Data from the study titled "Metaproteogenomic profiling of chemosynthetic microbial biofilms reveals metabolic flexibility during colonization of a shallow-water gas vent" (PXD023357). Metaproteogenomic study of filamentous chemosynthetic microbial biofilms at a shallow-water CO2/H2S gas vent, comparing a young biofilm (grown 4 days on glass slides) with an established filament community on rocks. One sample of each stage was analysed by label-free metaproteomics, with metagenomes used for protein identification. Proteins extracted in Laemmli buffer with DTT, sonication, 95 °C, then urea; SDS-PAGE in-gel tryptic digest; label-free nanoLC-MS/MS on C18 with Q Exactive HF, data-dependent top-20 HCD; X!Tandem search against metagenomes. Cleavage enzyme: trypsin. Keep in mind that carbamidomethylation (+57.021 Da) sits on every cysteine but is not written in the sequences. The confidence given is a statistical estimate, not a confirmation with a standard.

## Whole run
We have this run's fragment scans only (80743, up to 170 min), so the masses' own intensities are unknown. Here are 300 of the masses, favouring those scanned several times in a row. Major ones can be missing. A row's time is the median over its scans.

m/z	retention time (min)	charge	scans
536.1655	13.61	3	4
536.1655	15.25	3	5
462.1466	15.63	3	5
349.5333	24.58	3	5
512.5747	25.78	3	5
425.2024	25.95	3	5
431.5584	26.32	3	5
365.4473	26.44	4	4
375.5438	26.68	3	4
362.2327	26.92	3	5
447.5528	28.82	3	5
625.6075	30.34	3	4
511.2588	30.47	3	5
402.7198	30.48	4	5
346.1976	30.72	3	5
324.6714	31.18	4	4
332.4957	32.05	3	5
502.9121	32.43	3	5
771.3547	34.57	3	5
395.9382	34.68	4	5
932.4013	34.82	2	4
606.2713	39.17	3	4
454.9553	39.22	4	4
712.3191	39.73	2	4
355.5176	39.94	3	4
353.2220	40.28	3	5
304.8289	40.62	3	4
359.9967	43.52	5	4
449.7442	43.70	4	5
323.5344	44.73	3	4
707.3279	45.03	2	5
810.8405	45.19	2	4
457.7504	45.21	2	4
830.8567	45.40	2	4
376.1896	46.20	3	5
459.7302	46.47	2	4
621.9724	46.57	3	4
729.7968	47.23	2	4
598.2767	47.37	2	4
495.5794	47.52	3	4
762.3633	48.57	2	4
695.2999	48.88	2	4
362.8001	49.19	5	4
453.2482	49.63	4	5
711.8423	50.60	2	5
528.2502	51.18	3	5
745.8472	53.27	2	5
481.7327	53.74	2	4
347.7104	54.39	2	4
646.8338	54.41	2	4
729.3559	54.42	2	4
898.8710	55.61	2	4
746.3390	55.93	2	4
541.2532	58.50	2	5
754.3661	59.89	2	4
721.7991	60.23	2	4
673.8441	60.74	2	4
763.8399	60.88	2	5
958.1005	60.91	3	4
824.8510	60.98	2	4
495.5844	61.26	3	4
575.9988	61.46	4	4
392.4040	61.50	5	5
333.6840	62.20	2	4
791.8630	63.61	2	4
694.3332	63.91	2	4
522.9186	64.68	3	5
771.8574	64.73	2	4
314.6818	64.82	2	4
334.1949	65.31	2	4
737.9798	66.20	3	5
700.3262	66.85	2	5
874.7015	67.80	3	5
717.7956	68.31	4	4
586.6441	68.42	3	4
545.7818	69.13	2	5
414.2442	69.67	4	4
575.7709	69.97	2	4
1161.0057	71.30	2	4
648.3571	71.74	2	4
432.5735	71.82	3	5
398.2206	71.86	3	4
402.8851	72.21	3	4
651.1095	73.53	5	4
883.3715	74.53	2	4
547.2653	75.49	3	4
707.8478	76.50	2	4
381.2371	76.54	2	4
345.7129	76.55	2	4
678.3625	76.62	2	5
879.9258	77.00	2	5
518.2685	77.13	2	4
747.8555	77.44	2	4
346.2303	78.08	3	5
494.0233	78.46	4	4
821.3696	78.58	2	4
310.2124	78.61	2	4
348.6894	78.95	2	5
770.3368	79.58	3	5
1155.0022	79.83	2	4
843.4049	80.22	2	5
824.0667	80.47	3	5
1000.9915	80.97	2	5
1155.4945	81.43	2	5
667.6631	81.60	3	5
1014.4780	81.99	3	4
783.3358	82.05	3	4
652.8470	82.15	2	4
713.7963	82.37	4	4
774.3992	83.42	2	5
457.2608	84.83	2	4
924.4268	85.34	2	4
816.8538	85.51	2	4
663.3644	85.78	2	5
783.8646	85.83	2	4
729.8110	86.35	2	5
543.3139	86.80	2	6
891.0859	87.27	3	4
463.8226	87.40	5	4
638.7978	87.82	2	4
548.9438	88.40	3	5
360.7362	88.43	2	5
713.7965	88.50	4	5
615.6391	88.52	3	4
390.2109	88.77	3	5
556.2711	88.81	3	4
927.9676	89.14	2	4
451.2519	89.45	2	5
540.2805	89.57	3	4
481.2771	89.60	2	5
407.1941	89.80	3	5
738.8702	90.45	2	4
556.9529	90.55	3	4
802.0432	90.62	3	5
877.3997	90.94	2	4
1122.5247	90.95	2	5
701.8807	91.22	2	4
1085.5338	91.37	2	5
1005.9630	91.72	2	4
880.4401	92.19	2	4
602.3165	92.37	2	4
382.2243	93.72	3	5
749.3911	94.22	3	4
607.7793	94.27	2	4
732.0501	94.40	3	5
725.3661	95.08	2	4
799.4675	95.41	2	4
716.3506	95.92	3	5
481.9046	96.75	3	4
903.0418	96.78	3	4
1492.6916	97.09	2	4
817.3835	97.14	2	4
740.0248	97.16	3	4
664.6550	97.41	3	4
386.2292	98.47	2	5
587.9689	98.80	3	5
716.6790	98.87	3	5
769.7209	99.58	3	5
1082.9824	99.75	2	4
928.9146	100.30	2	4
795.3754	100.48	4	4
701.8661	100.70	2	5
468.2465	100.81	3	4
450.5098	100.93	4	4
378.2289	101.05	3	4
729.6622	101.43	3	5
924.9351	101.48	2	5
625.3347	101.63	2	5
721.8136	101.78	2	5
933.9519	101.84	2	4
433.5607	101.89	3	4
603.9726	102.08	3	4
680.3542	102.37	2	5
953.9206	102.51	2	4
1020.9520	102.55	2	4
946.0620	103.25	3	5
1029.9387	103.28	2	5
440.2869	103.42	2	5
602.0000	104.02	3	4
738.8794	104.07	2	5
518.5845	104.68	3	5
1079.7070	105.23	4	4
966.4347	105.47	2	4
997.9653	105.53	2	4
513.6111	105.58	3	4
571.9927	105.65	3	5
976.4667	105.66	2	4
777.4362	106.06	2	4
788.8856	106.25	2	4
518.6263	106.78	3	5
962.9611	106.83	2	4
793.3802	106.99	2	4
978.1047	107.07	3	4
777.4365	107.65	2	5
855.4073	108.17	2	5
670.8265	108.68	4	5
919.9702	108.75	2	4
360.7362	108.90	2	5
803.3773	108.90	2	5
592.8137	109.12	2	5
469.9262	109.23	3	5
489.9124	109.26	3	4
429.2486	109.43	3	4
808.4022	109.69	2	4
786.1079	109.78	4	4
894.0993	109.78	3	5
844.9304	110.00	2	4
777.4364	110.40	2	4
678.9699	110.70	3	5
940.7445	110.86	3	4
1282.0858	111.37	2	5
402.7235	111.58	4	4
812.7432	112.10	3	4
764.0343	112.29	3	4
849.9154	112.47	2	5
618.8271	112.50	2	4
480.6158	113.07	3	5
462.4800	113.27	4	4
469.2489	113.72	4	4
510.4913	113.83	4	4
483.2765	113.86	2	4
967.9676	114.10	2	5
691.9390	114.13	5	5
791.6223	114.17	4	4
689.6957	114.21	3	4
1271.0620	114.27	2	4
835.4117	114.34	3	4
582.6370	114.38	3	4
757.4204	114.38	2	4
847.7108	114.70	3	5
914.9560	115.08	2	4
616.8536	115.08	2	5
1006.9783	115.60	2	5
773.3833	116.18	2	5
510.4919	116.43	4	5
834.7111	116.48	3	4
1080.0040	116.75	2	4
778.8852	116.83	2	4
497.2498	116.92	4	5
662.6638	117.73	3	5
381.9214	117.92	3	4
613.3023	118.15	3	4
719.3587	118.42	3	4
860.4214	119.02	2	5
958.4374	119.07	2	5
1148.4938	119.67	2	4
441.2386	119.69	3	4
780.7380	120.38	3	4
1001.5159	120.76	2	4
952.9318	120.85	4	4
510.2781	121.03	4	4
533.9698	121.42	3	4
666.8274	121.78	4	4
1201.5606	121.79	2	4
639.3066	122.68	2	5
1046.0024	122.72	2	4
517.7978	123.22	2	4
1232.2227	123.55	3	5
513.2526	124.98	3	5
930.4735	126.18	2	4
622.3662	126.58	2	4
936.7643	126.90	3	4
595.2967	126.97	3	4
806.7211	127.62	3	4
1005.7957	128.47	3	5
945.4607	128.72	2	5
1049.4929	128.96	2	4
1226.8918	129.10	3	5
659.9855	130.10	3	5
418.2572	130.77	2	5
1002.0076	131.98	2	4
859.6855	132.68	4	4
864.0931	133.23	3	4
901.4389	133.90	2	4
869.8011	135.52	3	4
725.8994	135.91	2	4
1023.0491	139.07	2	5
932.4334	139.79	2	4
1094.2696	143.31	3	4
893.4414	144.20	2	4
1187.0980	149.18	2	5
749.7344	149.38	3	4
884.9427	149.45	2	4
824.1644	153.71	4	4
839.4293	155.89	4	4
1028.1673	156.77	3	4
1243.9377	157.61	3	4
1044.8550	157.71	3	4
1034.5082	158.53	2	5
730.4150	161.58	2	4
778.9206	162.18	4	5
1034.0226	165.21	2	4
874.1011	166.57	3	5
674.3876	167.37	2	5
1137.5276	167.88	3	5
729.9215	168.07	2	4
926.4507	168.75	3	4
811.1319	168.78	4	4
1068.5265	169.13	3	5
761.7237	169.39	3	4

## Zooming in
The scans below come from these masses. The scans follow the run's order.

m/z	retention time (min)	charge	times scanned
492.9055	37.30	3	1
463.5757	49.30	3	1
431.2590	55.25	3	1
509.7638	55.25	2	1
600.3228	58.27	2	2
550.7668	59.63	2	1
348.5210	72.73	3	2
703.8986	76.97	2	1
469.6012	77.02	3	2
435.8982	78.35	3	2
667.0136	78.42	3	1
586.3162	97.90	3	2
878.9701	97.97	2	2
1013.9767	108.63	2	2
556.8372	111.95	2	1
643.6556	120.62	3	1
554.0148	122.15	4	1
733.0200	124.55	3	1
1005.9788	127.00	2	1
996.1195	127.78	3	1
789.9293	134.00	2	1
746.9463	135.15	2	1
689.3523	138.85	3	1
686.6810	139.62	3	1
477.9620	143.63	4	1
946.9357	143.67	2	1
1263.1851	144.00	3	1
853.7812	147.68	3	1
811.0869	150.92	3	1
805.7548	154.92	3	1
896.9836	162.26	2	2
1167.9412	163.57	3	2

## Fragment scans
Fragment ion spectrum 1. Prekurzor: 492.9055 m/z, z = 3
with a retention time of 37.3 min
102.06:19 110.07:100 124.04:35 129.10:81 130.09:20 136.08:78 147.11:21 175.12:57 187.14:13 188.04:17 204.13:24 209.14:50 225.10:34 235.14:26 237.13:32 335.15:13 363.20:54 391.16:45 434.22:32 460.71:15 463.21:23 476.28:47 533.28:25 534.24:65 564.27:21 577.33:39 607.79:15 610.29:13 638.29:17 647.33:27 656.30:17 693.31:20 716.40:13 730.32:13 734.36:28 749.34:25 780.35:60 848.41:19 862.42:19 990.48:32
Fragment matches: {"y1 +R": 175.12, "y2 +C": 335.15, "y3 +Q": 463.21, "y4 +A": 534.24, "y5 +L": 647.33, "y6 +S": 734.36, "y7 +Q": 862.42, "y8 +Q": 990.48, "y9++ +H": 564.27, "y10++ +S": 607.79, "a2": 235.14, "imm H": 110.07, "imm Y": 136.08}
Best match: VYSHQQSLAQCR
Conf.: 99%
Also possible: none close

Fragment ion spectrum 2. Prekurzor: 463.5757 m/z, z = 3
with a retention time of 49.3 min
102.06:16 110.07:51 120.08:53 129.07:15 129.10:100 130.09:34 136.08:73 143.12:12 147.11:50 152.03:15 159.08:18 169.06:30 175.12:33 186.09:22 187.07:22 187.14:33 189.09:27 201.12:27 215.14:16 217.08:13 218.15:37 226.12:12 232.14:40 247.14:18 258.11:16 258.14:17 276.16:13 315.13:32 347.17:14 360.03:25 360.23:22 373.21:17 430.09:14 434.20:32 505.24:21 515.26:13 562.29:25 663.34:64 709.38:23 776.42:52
Fragment matches: {"y1 +R": 175.12, "y3 +GK": 360.23, "y5 +SD": 562.29, "y6 +T": 663.34, "y7 +I": 776.42, "b2 +GQ": 186.09, "b2-NH3": 169.06, "internal DAA": 258.11, "internal QDA": 315.13}
Best match: GQDAAGIITSDGKR
Conf.: 90%
Also possible: none close

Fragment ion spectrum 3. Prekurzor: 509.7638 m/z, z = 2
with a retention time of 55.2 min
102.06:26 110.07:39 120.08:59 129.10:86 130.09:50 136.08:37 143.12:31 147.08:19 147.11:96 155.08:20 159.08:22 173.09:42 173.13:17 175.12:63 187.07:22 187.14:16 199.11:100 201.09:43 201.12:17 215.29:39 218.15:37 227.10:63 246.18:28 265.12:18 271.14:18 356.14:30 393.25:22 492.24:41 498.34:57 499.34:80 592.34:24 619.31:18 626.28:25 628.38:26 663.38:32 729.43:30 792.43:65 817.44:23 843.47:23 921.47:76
Fragment matches: {"y1 +K": 147.11, "y2 +V": 246.18, "y3 +F": 393.25, "y5 +AQ": 592.34, "y6 +A": 663.38, "y7 +E": 792.43, "y8 +E": 921.47, "b2 +PE": 227.10, "b3 +E": 356.14, "b6 +AAQ": 626.28, "y1-H2O": 129.10, "y1-NH3": 130.09, "a2": 199.11, "internal EA-CO": 173.09, "internal EA": 201.09, "internal AAQ": 271.14, "imm E": 102.06, "imm F": 120.08}
Best match: PEEAAQFVK
Conf.: 99%
Also possible: none close

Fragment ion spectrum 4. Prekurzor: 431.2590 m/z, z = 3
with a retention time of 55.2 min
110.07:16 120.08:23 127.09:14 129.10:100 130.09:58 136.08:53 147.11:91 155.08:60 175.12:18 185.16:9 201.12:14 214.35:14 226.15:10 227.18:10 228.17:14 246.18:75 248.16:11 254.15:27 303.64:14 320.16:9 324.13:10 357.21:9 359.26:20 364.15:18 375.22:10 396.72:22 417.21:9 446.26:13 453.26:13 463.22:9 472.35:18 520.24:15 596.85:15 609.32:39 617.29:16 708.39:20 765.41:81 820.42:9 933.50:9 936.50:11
Fragment matches: {"y1 +K": 147.11, "y2 +V": 246.18, "y3 +L": 359.26, "y4 +L": 472.35, "y8": 936.50, "y10++ +KK": 596.85, "b2 +VK": 228.17, "b7": 820.42, "b8 +L": 933.50, "y1-H2O": 129.10, "y1-NH3": 130.09, "imm Y": 136.08}
Best match: VKKGDEYLLVK
Conf.: 99%
Also possible: none close

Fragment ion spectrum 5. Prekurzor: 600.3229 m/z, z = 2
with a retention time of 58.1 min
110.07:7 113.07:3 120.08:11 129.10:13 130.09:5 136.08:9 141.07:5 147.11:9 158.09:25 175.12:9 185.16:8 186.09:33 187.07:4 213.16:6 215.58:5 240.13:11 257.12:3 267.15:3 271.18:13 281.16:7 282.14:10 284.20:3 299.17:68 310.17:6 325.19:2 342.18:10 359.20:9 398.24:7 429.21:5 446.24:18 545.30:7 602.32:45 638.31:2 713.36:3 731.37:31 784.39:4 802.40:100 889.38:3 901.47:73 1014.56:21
Fragment matches: {"y1 +R": 175.12, "y3 +PS": 359.20, "y4 +S": 446.24, "y5 +V": 545.30, "y6 +G": 602.32, "y7 +E": 731.37, "y8 +A": 802.40, "y9 +V": 901.47, "y10 +L": 1014.56, "b2 +NA": 186.09, "b3 +L": 299.17, "b4 +V": 398.24, "y3-NH3": 342.18, "y4-NH3": 429.21, "y7-H2O": 713.36, "y8-H2O": 784.39, "b3-H2O": 281.16, "b3-NH3": 282.14, "b7-NH3": 638.31, "a2": 158.09, "a3": 271.18, "internal LV-CO": 185.16, "internal EG": 187.07, "internal LV": 213.16, "internal ALV": 284.20}
Best match: NALVAEGVSPSR
Conf.: 99%
Also possible: none close

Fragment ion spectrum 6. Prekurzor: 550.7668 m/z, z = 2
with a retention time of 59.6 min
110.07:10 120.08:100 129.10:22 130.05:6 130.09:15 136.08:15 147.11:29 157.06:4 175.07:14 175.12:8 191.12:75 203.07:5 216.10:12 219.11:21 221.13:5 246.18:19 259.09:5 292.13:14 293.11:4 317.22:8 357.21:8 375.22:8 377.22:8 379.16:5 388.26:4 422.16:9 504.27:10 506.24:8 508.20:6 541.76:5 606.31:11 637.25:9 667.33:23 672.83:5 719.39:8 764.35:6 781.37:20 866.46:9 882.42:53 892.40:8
Fragment matches: {"y1 +K": 147.11, "y2 +V": 246.18, "y3 +E": 375.22, "y4 +E": 504.27, "y5 +Y": 667.33, "y6 +N": 781.37, "y7 +T": 882.42, "b2 +AF": 219.11, "y1-H2O": 129.10, "y1-NH3": 130.09, "y3-H2O": 357.21, "y6-NH3": 764.35, "y8-H2O++": 506.24, "a2": 191.12, "prec-H2O++": 541.76, "internal TN": 216.10, "internal EE": 259.09, "internal YE": 293.11, "internal TNY": 379.16, "internal YEE": 422.16, "internal TNYE": 508.20, "imm F": 120.08, "imm Y": 136.08}
Best match: AFTNYEEVK
Conf.: 99%
Also possible: none close

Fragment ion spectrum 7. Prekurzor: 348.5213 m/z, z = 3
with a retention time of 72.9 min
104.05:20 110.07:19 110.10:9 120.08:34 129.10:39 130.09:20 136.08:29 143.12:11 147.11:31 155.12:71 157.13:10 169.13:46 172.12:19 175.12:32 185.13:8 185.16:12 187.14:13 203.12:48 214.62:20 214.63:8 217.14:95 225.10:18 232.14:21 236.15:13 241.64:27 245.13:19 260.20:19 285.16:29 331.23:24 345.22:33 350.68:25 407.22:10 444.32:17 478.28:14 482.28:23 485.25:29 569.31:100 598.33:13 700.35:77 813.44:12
Fragment matches: {"y1 +R": 175.12, "y2 +G": 232.14, "y3 +L": 345.22, "y4 +H": 482.28, "y4++": 241.64, "y5 +S": 569.31, "y5++": 285.16, "y6 +M": 700.35, "y6++": 350.68, "y7 +L": 813.44, "y7++": 407.22, "a2": 203.12, "internal ML-CO": 217.14, "internal SH": 225.10, "internal ML": 245.13, "imm M": 104.05, "imm H": 110.07}
Best match: VMLMSHLGR
Conf.: 70%
Also possible: VMIMSHLGR (25%)

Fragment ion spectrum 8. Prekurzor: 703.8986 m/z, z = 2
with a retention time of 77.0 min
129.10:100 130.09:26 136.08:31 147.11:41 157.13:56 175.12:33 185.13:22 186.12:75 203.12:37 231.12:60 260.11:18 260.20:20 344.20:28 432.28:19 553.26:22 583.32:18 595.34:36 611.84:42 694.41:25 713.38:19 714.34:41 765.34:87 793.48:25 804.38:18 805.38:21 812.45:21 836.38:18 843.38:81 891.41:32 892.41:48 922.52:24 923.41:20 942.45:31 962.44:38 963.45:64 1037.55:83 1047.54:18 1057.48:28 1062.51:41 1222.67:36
Fragment matches: {"y1 +K": 147.11, "y2 +I": 260.20, "y4 +TA": 432.28, "y5 +Y": 595.34, "y6 +V": 694.41, "y7 +V": 793.48, "y8 +E": 922.52, "y9 +D": 1037.55, "y10++ +K": 583.32, "y11 +G": 1222.67, "y11++": 611.84, "b2 +AL": 185.13, "b7": 713.38, "b8 +V": 812.45, "y1-H2O": 129.10, "y1-NH3": 130.09, "a2": 157.13, "imm Y": 136.08}
Best match: ALGKDEVVYTAIK
Conf.: 99%
Also possible: none close
Further peaks fit a co-eluting peptide: VMIVASGCAAAQAR, charge 2, m/z 702.86; its peaks: y1 175.12, b2 231.12, b3 344.20, y8 804.38, y9 891.41, y10 962.44

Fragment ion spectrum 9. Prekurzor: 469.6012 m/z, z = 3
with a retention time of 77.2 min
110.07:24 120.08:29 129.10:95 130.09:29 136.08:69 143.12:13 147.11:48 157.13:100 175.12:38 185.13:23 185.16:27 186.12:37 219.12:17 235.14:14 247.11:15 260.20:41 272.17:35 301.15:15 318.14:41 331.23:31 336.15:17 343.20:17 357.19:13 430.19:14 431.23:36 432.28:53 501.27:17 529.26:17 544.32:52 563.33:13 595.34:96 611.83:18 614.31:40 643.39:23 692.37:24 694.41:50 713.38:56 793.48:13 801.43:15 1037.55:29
Same neutral mass as scan 8, at another charge and at about the same time. Shared peaks include that scan's y1, y2, y4, y5, y6, y7, y9 and y11++.
Fragment matches: {"y1 +K": 147.11, "y2 +I": 260.20, "y3 +A": 331.23, "y4 +T": 432.28, "y5 +Y": 595.34, "y6 +V": 694.41, "y7 +V": 793.48, "y9 +DE": 1037.55, "y11++ +GK": 611.83, "b2 +AL": 185.13, "b6": 614.31, "b7 +V": 713.38, "y1-H2O": 129.10, "y1-NH3": 130.09, "a2": 157.13, "internal GK": 186.12, "internal GKD": 301.15, "internal YTA-H2O": 318.14, "internal YTA": 336.15, "internal GKDE": 430.19, "imm Y": 136.08}
Best match: ALGKDEVVYTAIK
Conf.: 99%
Also possible: none close

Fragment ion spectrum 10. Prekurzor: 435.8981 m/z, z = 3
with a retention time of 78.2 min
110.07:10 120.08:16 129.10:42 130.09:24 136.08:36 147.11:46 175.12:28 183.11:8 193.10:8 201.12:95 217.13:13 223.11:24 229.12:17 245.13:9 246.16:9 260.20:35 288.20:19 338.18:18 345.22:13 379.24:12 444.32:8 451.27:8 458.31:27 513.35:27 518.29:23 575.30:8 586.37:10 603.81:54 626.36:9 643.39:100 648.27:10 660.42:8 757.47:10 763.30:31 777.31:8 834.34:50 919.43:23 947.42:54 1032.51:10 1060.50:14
Fragment matches: {"y1 +K": 147.11, "y2 +I": 260.20, "y4 +AI": 444.32, "y10++": 575.30, "y11++ +G": 603.81, "y1-NH3": 130.09, "a2": 129.10, "imm F": 120.08}
Best match: VGGDRFDDAIIK
Conf.: 90%
Also possible: none close

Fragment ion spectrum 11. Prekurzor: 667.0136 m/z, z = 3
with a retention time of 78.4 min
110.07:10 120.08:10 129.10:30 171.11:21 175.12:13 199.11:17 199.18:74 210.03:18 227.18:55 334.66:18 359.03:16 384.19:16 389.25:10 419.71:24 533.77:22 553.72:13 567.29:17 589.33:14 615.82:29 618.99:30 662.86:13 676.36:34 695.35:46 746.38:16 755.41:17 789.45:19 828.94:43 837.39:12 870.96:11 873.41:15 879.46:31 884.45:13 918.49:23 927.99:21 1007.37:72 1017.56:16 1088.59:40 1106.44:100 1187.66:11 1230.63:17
Fragment matches: {"y3 +NKK": 389.25, "y5 +AE": 589.33, "y6 +S": 676.36, "y7 +L": 789.45, "y8 +E": 918.49, "y9 +V": 1017.56, "y10 +A": 1088.59, "y11 +V": 1187.66, "y12++ +H": 662.86, "y14++ +GQ": 755.41, "y15++ +F": 828.94, "y16++ +T": 879.46, "y17++ +P": 927.99, "y17+++": 618.99, "y1-H2O": 129.10, "y16-NH3++": 870.96, "imm H": 110.07, "imm F": 120.08}
Best match: GSPTFGQHVAVELSAENKK
Conf.: 99%
Also possible: none close

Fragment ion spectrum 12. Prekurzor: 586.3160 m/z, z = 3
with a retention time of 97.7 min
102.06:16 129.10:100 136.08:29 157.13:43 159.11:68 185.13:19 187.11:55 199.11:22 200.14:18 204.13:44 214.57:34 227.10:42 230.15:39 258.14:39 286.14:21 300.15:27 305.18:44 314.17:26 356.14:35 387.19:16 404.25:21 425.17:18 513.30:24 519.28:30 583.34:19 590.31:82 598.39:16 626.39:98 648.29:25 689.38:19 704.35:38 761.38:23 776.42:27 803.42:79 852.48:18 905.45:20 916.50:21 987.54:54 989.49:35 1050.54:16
Fragment matches: {"y2 +KG": 204.13, "y3 +T": 305.18, "y4 +V": 404.25, "y5 +D": 519.28, "y6 +A": 590.31, "y7 +V": 689.38, "y8 +S": 776.42, "y9 +E": 905.45, "b2 +AK": 200.14, "b5 +LEA": 513.30, "b6 +L": 626.39, "b8 +PE": 852.48, "y2-NH3": 187.11, "b10-H2O": 1050.54, "a6": 598.39, "internal SVA": 258.14, "internal VAD": 286.14, "internal LEA": 314.17, "internal PEE": 356.14, "internal ESVA": 387.19, "imm E": 102.06}
Best match: AKLEALPEESVADVTKG
Conf.: 99%
Also possible: none close

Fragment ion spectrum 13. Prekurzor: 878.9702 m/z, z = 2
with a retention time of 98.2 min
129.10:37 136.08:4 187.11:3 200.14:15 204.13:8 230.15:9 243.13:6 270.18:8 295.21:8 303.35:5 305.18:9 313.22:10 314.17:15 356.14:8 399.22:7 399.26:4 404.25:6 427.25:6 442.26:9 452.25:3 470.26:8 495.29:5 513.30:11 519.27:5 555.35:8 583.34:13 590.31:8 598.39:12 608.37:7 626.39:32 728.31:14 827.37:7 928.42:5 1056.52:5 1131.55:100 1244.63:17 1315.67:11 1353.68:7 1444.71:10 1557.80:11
Same neutral mass as scan 12, at another charge and at about the same time. Shared peaks include that scan's b2, b5, b6, y2, y3, y4, y5 and y6.
Fragment matches: {"y2 +KG": 204.13, "y3 +T": 305.18, "y4 +V": 404.25, "y5 +D": 519.27, "y6 +A": 590.31, "y11": 1131.55, "y12 +L": 1244.63, "y13 +A": 1315.67, "y14 +E": 1444.71, "y15 +L": 1557.80, "b2 +AK": 200.14, "b3 +L": 313.22, "b4 +E": 442.26, "b5 +A": 513.30, "b6 +L": 626.39, "b13": 1353.68, "y2-NH3": 187.11, "b3-H2O": 295.21, "b5-H2O": 495.29, "b6-H2O": 608.37, "a6": 598.39, "internal TK": 230.15, "internal LE": 243.13, "internal LEA": 314.17, "internal PEE": 356.14, "internal LEAL": 427.25}
Best match: AKLEALPEESVADVTKG
Conf.: 99%
Also possible: none close

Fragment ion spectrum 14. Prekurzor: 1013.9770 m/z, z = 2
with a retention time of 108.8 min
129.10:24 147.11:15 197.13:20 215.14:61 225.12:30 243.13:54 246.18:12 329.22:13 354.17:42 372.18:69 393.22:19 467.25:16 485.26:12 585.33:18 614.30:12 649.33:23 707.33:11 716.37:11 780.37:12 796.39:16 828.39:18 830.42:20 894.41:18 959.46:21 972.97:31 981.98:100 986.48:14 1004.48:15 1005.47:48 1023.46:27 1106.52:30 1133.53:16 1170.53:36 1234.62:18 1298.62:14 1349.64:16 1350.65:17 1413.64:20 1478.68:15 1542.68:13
Fragment matches: {"y1 +K": 147.11, "y2 +V": 246.18, "y3 +M(+15.99)": 393.22, "y6 +GAQ": 649.33, "y7 +M": 780.37, "y8 +N": 894.41, "y9 +E": 1023.46, "y10 +F": 1170.53, "y11 +K": 1298.62, "y12 +D": 1413.64, "y12++": 707.33, "y13 +E": 1542.68, "y14++ +L": 828.39, "b2 +EI": 243.13, "b3 +E": 372.18, "b4 +L": 485.26, "b5 +E": 614.30, "b8 +DKF": 1004.48, "b9 +E": 1133.53, "y1-H2O": 129.10, "y3-CH4SO": 329.22, "y6-CH4SO": 585.33, "y7-CH4SO": 716.37, "y8-CH4SO": 830.42, "y9-CH4SO": 959.46, "y10-CH4SO": 1106.52, "y11-CH4SO": 1234.62, "y12-CH4SO": 1349.64, "y13-CH4SO": 1478.68, "y14-CH4SO++": 796.39, "b2-H2O": 225.12, "b3-H2O": 354.17, "b4-H2O": 467.25, "b8-H2O": 986.48, "a2": 215.14, "prec-CH4SO++": 981.98, "prec-NH3++": 1005.47, "y12-CH4SO isotope": 1350.65}
Best match: EIELEDKFENMGAQM(+15.99)VK
Conf.: 99%
Also possible: none close

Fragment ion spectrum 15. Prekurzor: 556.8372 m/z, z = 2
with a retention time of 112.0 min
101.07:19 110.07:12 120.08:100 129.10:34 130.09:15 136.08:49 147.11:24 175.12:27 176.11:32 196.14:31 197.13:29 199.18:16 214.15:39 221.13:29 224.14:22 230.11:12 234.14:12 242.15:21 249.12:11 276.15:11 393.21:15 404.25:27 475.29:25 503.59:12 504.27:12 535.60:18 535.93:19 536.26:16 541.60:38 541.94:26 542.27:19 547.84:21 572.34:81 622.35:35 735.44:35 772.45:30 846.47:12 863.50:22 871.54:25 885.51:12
Fragment matches: {"y1 +K": 147.11, "y2 +S": 234.14, "y4 +GL": 404.25, "y5 +A": 475.29, "y6 +P": 572.34, "y8 +SL": 772.45, "b2 +QL": 242.15, "y1-H2O": 129.10, "y1-NH3": 130.09, "b2-H2O": 224.14, "a1": 101.07, "a2": 214.15, "prec-H2O++": 547.84}
Best match: QLVSLPAGLSK
Conf.: 99%
Also possible: none close

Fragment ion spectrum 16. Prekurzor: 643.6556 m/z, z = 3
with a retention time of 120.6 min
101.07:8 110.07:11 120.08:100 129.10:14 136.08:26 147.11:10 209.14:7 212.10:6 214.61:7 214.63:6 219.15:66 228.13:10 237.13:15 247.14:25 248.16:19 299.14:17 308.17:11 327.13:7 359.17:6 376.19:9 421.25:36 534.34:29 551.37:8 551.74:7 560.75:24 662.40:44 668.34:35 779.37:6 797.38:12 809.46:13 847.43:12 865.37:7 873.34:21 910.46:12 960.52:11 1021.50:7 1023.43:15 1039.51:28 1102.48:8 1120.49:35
Fragment matches: {"y1 +K": 147.11, "y2 +T": 248.16, "y7": 865.37, "y9 +GT": 1023.43, "y10 +P": 1120.49, "y10++": 560.75, "b2 +HV": 237.13, "b3 +A": 308.17, "b4 +I": 421.25, "b5 +L": 534.34, "b6 +Q": 662.40, "b7 +F": 809.46, "y1-H2O": 129.10, "y10-H2O": 1102.48, "y10-H2O++": 551.74, "a2": 209.14, "imm Q": 101.07, "imm H": 110.07, "imm F": 120.08}
Best match: HVAILQFPGTNCDLDTK
Conf.: 99%
Also possible: none close

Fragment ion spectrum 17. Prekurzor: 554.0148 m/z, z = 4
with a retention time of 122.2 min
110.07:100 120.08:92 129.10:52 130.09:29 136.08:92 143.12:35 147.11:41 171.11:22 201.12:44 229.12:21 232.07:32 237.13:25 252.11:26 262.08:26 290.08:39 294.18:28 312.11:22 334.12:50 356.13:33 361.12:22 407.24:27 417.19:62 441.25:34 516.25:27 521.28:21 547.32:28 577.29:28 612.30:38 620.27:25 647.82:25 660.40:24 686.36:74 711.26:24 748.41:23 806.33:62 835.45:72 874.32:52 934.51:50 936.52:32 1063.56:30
Fragment matches: {"y1 +K": 147.11, "y2 +F": 294.18, "y3 +F": 441.25, "y6 +GHI": 748.41, "y7 +S": 835.45, "y8 +V": 934.51, "y9 +E": 1063.56, "y10++ +C": 612.30, "y11++ +A": 647.82, "b5": 620.27, "b7 +AD": 806.33, "y1-H2O": 129.10, "y1-NH3": 130.09, "internal DL-CO": 201.12, "internal DL": 229.12, "internal AC": 232.07, "internal CE-CO": 262.08, "internal CE": 290.08, "internal ACE": 361.12, "imm H": 110.07, "imm F": 120.08}
Best match: M(+15.99)KETNADLACEVSGHIFFK
Conf.: 99%
Also possible: none close

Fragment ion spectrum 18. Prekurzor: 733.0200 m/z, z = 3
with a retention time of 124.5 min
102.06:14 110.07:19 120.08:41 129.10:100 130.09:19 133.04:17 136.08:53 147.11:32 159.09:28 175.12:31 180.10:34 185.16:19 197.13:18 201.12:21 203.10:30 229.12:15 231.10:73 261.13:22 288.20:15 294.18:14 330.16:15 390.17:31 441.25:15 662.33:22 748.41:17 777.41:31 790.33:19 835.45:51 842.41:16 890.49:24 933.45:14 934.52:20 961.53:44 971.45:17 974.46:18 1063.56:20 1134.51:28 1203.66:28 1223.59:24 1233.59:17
Against scan 17, the neutral mass is about 15.99 Da lighter. Recurring here: that scan's y1, y2, y3, y6, y7 and y9. Shifted by that mass: scan 17's b7 to 790.33.
Fragment matches: {"y1 +K": 147.11, "y2 +F": 294.18, "y3 +F": 441.25, "y6 +GHI": 748.41, "y7 +S": 835.45, "y9 +EV": 1063.56, "y10 +C": 1223.59, "b7": 790.33, "b9 +LA": 974.46, "y1-H2O": 129.10, "y1-NH3": 130.09, "imm E": 102.06, "imm H": 110.07, "imm F": 120.08, "imm C(cam)": 133.04}
Best match: MKETNADLACEVSGHIFFK
Conf.: 99%
Also possible: none close

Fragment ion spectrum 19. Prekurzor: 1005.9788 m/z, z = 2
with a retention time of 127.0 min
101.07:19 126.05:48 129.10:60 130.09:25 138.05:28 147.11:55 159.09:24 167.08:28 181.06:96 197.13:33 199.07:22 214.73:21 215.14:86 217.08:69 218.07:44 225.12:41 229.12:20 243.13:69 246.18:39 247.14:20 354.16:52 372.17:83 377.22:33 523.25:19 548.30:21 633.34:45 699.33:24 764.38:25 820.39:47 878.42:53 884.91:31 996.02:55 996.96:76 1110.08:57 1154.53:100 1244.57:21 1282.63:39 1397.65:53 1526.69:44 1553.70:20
Compared with scan 14, this peptide measures about 16.00 Da lighter. Recurring here: that scan's b2, b3, y1 and y2. Moved by the same mass: that scan's y3 to 377.22, y6 to 633.34, y7 to 764.38, y8 to 878.42, y10 to 1154.53.
Fragment matches: {"y1 +K": 147.11, "y2 +V": 246.18, "y3 +M": 377.22, "y6 +GAQ": 633.34, "y7 +M": 764.38, "y8 +N": 878.42, "y10 +FE": 1154.53, "y11 +K": 1282.63, "y12 +D": 1397.65, "y12++": 699.33, "y13 +E": 1526.69, "y14++ +L": 820.39, "y15++ +E": 884.91, "b2 +EI": 243.13, "b3 +E": 372.17, "y1-H2O": 129.10, "y1-NH3": 130.09, "b2-H2O": 225.12, "b3-H2O": 354.16, "a2": 215.14, "prec-H2O++": 996.96, "imm Q": 101.07}
Best match: EIELEDKFENMGAQMVK
Conf.: 99%
Also possible: none close

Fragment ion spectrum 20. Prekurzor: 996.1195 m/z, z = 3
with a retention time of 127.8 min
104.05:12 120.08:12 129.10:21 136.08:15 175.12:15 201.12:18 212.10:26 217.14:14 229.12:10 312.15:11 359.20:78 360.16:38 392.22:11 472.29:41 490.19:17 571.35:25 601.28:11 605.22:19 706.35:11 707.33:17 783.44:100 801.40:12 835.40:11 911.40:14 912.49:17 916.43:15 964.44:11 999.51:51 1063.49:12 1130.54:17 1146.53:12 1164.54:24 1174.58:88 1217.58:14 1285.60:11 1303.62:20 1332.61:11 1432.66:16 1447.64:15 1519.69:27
Fragment matches: {"y1 +R": 175.12, "y3 +PS": 359.20, "y4 +L": 472.29, "y5 +V": 571.35, "y7 +PD": 783.44, "y7++": 392.22, "y8 +E": 912.49, "y9 +S": 999.51, "y10 +M": 1130.54, "y11 +S": 1217.58, "y12 +D": 1332.61, "y13 +D": 1447.64, "y16++ +PNY": 911.40, "b2 +DL": 229.12, "b5 +EKD": 601.28, "b7 +TV": 801.40, "b8 +D": 916.43, "b9 +F": 1063.49, "b10 +T": 1164.54, "b10-H2O": 1146.53, "a2": 201.12, "internal PN": 212.10, "internal PDV": 312.15, "internal PNYD": 490.19, "internal PNYDD": 605.22, "imm M": 104.05, "imm F": 120.08, "imm Y": 136.08}
Best match: DLEKDTVDFTPNYDDSMSEPDVLPSR picked at isotope +1
Conf.: 99%
Also possible: none close

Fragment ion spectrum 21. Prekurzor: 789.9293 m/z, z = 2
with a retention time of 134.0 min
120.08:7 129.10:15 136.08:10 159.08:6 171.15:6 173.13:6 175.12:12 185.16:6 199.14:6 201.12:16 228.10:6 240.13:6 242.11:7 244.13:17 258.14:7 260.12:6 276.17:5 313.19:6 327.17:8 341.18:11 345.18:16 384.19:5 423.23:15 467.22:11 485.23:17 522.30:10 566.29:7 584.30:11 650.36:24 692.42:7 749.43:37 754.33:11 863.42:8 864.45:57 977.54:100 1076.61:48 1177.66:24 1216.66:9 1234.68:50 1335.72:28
Fragment matches: {"y1 +R": 175.12, "y2 +T": 276.17, "y3 +F": 423.23, "y4 +V": 522.30, "y5 +Q": 650.36, "y6 +V": 749.43, "y7 +D": 864.45, "y8 +I": 977.54, "y9 +V": 1076.61, "y10 +T": 1177.66, "y11 +G": 1234.68, "y11-H2O": 1216.66, "internal GT": 159.08, "internal TV-CO": 173.13, "internal TV": 201.12, "internal GTV-H2O": 240.13, "internal GTV": 258.14, "imm F": 120.08}
Best match: GMRGTVIDVQVFTR
Conf.: 90%
Also possible: none close

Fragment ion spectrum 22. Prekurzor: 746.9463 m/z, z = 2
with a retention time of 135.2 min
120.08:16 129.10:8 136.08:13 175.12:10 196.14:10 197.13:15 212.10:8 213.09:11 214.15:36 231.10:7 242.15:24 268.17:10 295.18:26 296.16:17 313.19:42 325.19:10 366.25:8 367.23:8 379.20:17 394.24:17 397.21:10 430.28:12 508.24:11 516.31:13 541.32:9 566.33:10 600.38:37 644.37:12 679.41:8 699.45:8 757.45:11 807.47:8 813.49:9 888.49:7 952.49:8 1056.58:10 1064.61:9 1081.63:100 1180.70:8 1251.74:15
Fragment matches: {"y4": 516.31, "y5 +Q": 644.37, "y6 +L": 757.45, "y9 +PNL": 1081.63, "y9++": 541.32, "y10 +V": 1180.70, "y11 +A": 1251.74, "b2 +QI": 242.15, "b3 +A": 313.19, "y1-H2O": 129.10, "y9-NH3": 1064.61, "b3-H2O": 295.18, "b3-NH3": 296.16, "b4-H2O": 394.24, "a2": 214.15, "internal VP": 197.13, "internal PN": 212.10, "internal AVP": 268.17, "internal PNL": 325.19, "internal PNLLQ": 566.33, "internal PNLLQL": 679.41}
Best match: QIAVPNLLQLQQK
Conf.: 99%
Also possible: none close

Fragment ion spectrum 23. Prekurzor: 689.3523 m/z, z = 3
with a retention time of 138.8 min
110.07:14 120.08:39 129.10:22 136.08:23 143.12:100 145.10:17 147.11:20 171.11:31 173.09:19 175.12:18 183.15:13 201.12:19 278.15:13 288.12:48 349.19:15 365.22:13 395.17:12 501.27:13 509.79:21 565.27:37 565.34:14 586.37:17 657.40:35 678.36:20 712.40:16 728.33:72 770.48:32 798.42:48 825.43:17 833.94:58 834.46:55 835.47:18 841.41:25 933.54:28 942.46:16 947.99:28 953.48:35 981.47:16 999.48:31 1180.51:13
Fragment matches: {"y1 +K": 147.11, "y2 +M": 278.15, "y3 +A": 349.19, "y6 +YSE": 728.33, "y7 +I": 841.41, "y8 +T": 942.46, "y9 +G": 999.48, "b2 +GI": 171.11, "b6": 565.27, "b7 +I": 678.36, "b8 +F": 825.43, "b9 +Q": 953.48, "y1-H2O": 129.10, "y9-H2O": 981.47, "a2": 143.12, "internal SEA": 288.12, "internal EAGH": 395.17, "imm H": 110.07, "imm F": 120.08, "imm Y": 136.08}
Best match: GIEAGHIFQLGTIYSEAMK picked at isotope +1
Conf.: 99%
Also possible: none close

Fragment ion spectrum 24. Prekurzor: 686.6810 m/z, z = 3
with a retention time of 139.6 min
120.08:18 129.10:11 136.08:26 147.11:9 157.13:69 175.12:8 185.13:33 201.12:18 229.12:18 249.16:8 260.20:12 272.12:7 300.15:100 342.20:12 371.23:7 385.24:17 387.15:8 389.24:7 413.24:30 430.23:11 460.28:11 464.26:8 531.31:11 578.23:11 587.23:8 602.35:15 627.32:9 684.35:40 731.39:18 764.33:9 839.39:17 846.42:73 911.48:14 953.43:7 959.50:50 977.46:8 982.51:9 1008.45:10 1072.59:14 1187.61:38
Fragment matches: {"y1 +R": 175.12, "y4 +AFA": 464.26, "y5 +Y": 627.32, "y6 +G": 684.35, "y8 +NL": 911.48, "y9 +A": 982.51, "b8": 977.46, "imm F": 120.08, "imm Y": 136.08}
Best match: DKAYIEEQVANLGYAFAR
Conf.: 90%
Also possible: none close

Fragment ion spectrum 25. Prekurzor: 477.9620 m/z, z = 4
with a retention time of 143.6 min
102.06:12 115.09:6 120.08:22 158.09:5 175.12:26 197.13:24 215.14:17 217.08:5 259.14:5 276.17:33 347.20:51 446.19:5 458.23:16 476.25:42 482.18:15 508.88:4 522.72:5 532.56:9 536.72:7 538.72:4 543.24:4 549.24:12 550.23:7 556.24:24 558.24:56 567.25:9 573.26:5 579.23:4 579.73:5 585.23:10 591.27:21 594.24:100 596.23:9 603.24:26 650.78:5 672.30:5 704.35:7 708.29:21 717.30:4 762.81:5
Fragment matches: {"y1 +R": 175.12, "y2 +T": 276.17, "y3 +A": 347.20, "y4 +E": 476.25, "y5 +D": 591.27, "y6 +L": 704.35, "y13++": 762.81, "y1-NH3": 158.09, "y2-NH3": 259.14, "y4-H2O": 458.23, "y5-H2O": 573.26, "a1": 102.06, "a2": 215.14, "imm F": 120.08}
Best match: ELAAFSQFASDLDEATR, carrying a calcium ion in place of two protons (+37.947 Da) at an undetermined site
Conf.: 40%
Also possible: none close

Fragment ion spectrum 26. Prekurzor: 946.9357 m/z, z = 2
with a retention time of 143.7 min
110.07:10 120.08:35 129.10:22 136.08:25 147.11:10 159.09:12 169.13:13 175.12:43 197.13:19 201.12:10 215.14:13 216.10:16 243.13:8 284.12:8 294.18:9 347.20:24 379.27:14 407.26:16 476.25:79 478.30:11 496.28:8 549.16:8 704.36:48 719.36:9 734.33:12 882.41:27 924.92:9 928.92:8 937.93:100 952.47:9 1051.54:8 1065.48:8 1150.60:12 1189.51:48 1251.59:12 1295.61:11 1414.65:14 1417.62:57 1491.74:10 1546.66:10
Fragment matches: no assignments
Best match: no confident match

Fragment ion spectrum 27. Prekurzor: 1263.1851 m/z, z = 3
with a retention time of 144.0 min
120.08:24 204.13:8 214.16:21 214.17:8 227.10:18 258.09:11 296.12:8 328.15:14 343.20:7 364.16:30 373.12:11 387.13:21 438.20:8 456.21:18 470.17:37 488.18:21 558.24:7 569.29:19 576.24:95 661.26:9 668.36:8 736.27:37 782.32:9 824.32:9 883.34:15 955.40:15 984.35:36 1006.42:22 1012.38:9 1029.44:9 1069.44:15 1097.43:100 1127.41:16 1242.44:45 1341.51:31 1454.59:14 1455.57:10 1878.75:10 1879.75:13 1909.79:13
Fragment matches: {"y2 +GK": 204.13, "y3 +C": 364.16, "y5 +PD": 576.24, "y6 +C": 736.27, "y7 +F": 883.34, "y8 +E": 1012.38, "y9 +D": 1127.41, "y10 +D": 1242.44, "y11 +V": 1341.51, "y12 +L": 1454.59, "y16": 1909.79, "y16++": 955.40, "b6": 661.26, "b7 +Y": 824.32, "b8 +C": 984.35, "b9 +I": 1097.43, "b15": 1878.75, "y5-H2O": 558.24, "a9": 1069.44, "internal PE": 227.10, "internal PC": 258.09, "internal PET": 328.15, "internal TQL": 343.20, "internal CPD": 373.12, "internal PCE": 387.13, "internal PETQ": 456.21, "internal PCET": 488.18, "internal PETQL": 569.29, "internal PETQLV": 668.36, "internal PCETFF": 782.32, "imm F": 120.08, "b15 isotope": 1879.75}
Best match: DTYSGHYCIPCETFFPETQLVDDEFCPDCGK
Conf.: 99%
Also possible: none close

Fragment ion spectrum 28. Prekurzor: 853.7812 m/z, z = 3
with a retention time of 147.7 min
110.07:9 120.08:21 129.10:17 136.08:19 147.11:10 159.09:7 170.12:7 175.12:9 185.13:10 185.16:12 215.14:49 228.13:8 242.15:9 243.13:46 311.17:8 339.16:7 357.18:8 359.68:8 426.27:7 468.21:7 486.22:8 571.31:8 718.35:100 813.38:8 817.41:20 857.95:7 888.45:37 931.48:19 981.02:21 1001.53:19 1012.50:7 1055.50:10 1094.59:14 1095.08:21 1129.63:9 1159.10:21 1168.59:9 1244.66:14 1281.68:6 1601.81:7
Fragment matches: {"y1 +R": 175.12, "y7": 718.35, "y7++": 359.68, "y8 +V": 817.41, "y9 +A": 888.45, "y10 +I": 1001.53, "y11 +K": 1129.63, "y12 +D": 1244.66, "y15 +DEI": 1601.81, "y16++ +I": 857.95, "y17++ +F": 931.48, "y18++ +V": 981.02, "y21++ +GGI": 1094.59, "y22++ +E": 1159.10, "b2 +IE": 243.13, "b5 +EGG": 486.22, "b5-H2O": 468.21, "a2": 215.14, "internal IA": 185.13, "internal GGI": 228.13, "internal EGGI": 357.18, "imm F": 120.08, "y21++ isotope": 1095.08}
Best match: IEEGGIVFIDEIDKIAVPANSSSR
Conf.: 99%
Also possible: none close

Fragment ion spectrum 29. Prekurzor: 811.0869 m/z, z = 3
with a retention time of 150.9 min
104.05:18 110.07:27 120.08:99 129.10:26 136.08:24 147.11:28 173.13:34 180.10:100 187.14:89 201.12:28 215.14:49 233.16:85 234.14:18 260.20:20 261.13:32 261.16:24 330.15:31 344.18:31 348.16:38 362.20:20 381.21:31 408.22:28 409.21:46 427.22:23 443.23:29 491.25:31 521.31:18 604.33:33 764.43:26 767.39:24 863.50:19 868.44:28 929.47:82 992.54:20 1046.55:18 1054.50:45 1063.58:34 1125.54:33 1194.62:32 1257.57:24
Fragment matches: no assignments
Best match: no confident match

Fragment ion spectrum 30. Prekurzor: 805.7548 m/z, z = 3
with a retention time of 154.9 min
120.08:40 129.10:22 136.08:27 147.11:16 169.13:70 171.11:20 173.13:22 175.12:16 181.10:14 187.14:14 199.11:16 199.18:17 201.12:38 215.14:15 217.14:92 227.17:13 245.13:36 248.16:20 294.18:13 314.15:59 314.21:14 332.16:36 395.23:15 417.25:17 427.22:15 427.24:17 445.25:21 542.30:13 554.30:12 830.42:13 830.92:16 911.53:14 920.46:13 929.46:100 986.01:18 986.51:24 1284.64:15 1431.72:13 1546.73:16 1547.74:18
Fragment matches: no assignments
Best match: unidentified

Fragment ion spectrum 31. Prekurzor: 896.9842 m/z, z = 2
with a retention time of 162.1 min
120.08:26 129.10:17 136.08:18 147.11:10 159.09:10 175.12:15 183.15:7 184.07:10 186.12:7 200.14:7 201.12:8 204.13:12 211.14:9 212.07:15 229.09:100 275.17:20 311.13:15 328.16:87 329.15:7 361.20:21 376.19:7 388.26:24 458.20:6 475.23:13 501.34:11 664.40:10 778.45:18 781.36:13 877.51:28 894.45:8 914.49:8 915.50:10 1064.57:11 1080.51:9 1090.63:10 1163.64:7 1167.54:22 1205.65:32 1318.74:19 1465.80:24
Fragment matches: {"y1 +K": 147.11, "y2 +G": 204.13, "y3 +A": 275.17, "y4 +I": 388.26, "y5 +I": 501.34, "y6 +Y": 664.40, "y7 +N": 778.45, "y8 +V": 877.51, "y10 +NV": 1090.63, "y11 +D": 1205.65, "y12 +I": 1318.74, "y13 +F": 1465.80, "b2 +NN": 229.09, "b3 +V": 328.16, "b4 +F": 475.23, "y1-H2O": 129.10, "y2-H2O": 186.12, "b2-NH3": 212.07, "b3-NH3": 311.13, "b4-NH3": 458.20, "internal DNV": 329.15, "internal FID": 376.19, "imm F": 120.08, "imm Y": 136.08}
Best match: NNVFIDNVVNYIIAGK
Conf.: 99%
Also possible: none close

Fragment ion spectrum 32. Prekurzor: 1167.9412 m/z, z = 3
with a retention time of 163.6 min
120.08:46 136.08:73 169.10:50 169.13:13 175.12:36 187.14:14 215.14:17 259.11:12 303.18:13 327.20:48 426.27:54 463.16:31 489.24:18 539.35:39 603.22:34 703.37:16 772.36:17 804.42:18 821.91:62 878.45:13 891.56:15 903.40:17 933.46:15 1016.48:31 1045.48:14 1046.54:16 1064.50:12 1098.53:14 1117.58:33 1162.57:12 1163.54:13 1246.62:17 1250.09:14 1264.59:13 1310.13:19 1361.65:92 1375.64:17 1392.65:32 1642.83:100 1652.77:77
Fragment matches: {"y1 +R": 175.12, "y2 +Q": 303.18, "y4 +GE": 489.24, "y6 +TI": 703.37, "y7 +T": 804.42, "y8 +E": 933.46, "y9 +L": 1046.54, "y10 +A": 1117.58, "y11 +E": 1246.62, "y12 +N(+0.98)": 1361.65, "y15 +PAI": 1642.83, "y15++": 821.91, "y16++ +L": 878.45, "b3 +VVQ": 327.20, "b4 +V": 426.27, "b5 +L": 539.35, "b9": 891.56, "internal PA": 169.10, "internal TI-CO": 187.14, "internal TI": 215.14, "imm F": 120.08, "imm Y": 136.08}
Best match: VVQVLGPVVDVDFTDYLPAIN(+0.98)EALETTIGEQR
Conf.: 99%
Also possible: none close

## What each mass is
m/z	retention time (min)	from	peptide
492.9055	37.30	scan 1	VYSHQQSLAQCR
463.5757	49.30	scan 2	GQDAAGIITSDGKR
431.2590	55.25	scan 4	VKKGDEYLLVK
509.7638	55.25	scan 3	PEEAAQFVK
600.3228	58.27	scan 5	NALVAEGVSPSR
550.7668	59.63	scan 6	AFTNYEEVK
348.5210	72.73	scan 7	VMLMSHLGR (I or L uncertain)
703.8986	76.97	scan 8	ALGKDEVVYTAIK
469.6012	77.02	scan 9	ALGKDEVVYTAIK
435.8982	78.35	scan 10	VGGDRFDDAIIK
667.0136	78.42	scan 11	GSPTFGQHVAVELSAENKK
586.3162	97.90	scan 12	AKLEALPEESVADVTKG
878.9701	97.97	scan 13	AKLEALPEESVADVTKG
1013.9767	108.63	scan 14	EIELEDKFENMGAQM(+15.99)VK
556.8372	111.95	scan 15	QLVSLPAGLSK
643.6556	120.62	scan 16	HVAILQFPGTNCDLDTK
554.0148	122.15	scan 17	M(+15.99)KETNADLACEVSGHIFFK
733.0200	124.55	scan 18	MKETNADLACEVSGHIFFK
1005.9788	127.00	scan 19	EIELEDKFENMGAQMVK
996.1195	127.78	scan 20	DLEKDTVDFTPNYDDSMSEPDVLPSR picked at isotope +1
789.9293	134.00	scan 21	GMRGTVIDVQVFTR
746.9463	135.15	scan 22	QIAVPNLLQLQQK
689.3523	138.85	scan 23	GIEAGHIFQLGTIYSEAMK picked at isotope +1
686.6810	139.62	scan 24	DKAYIEEQVANLGYAFAR
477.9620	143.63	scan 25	ELAAFSQFASDLDEATR with a calcium ion in place of two protons (+37.947 Da) (unlocalised) (only a guess)
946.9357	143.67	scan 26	unassigned
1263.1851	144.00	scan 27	DTYSGHYCIPCETFFPETQLVDDEFCPDCGK
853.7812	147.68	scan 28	IEEGGIVFIDEIDKIAVPANSSSR
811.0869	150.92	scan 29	unassigned
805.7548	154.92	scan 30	unassigned
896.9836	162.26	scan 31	NNVFIDNVVNYIIAGK
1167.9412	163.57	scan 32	VVQVLGPVVDVDFTDYLPAIN(+0.98)EALETTIGEQR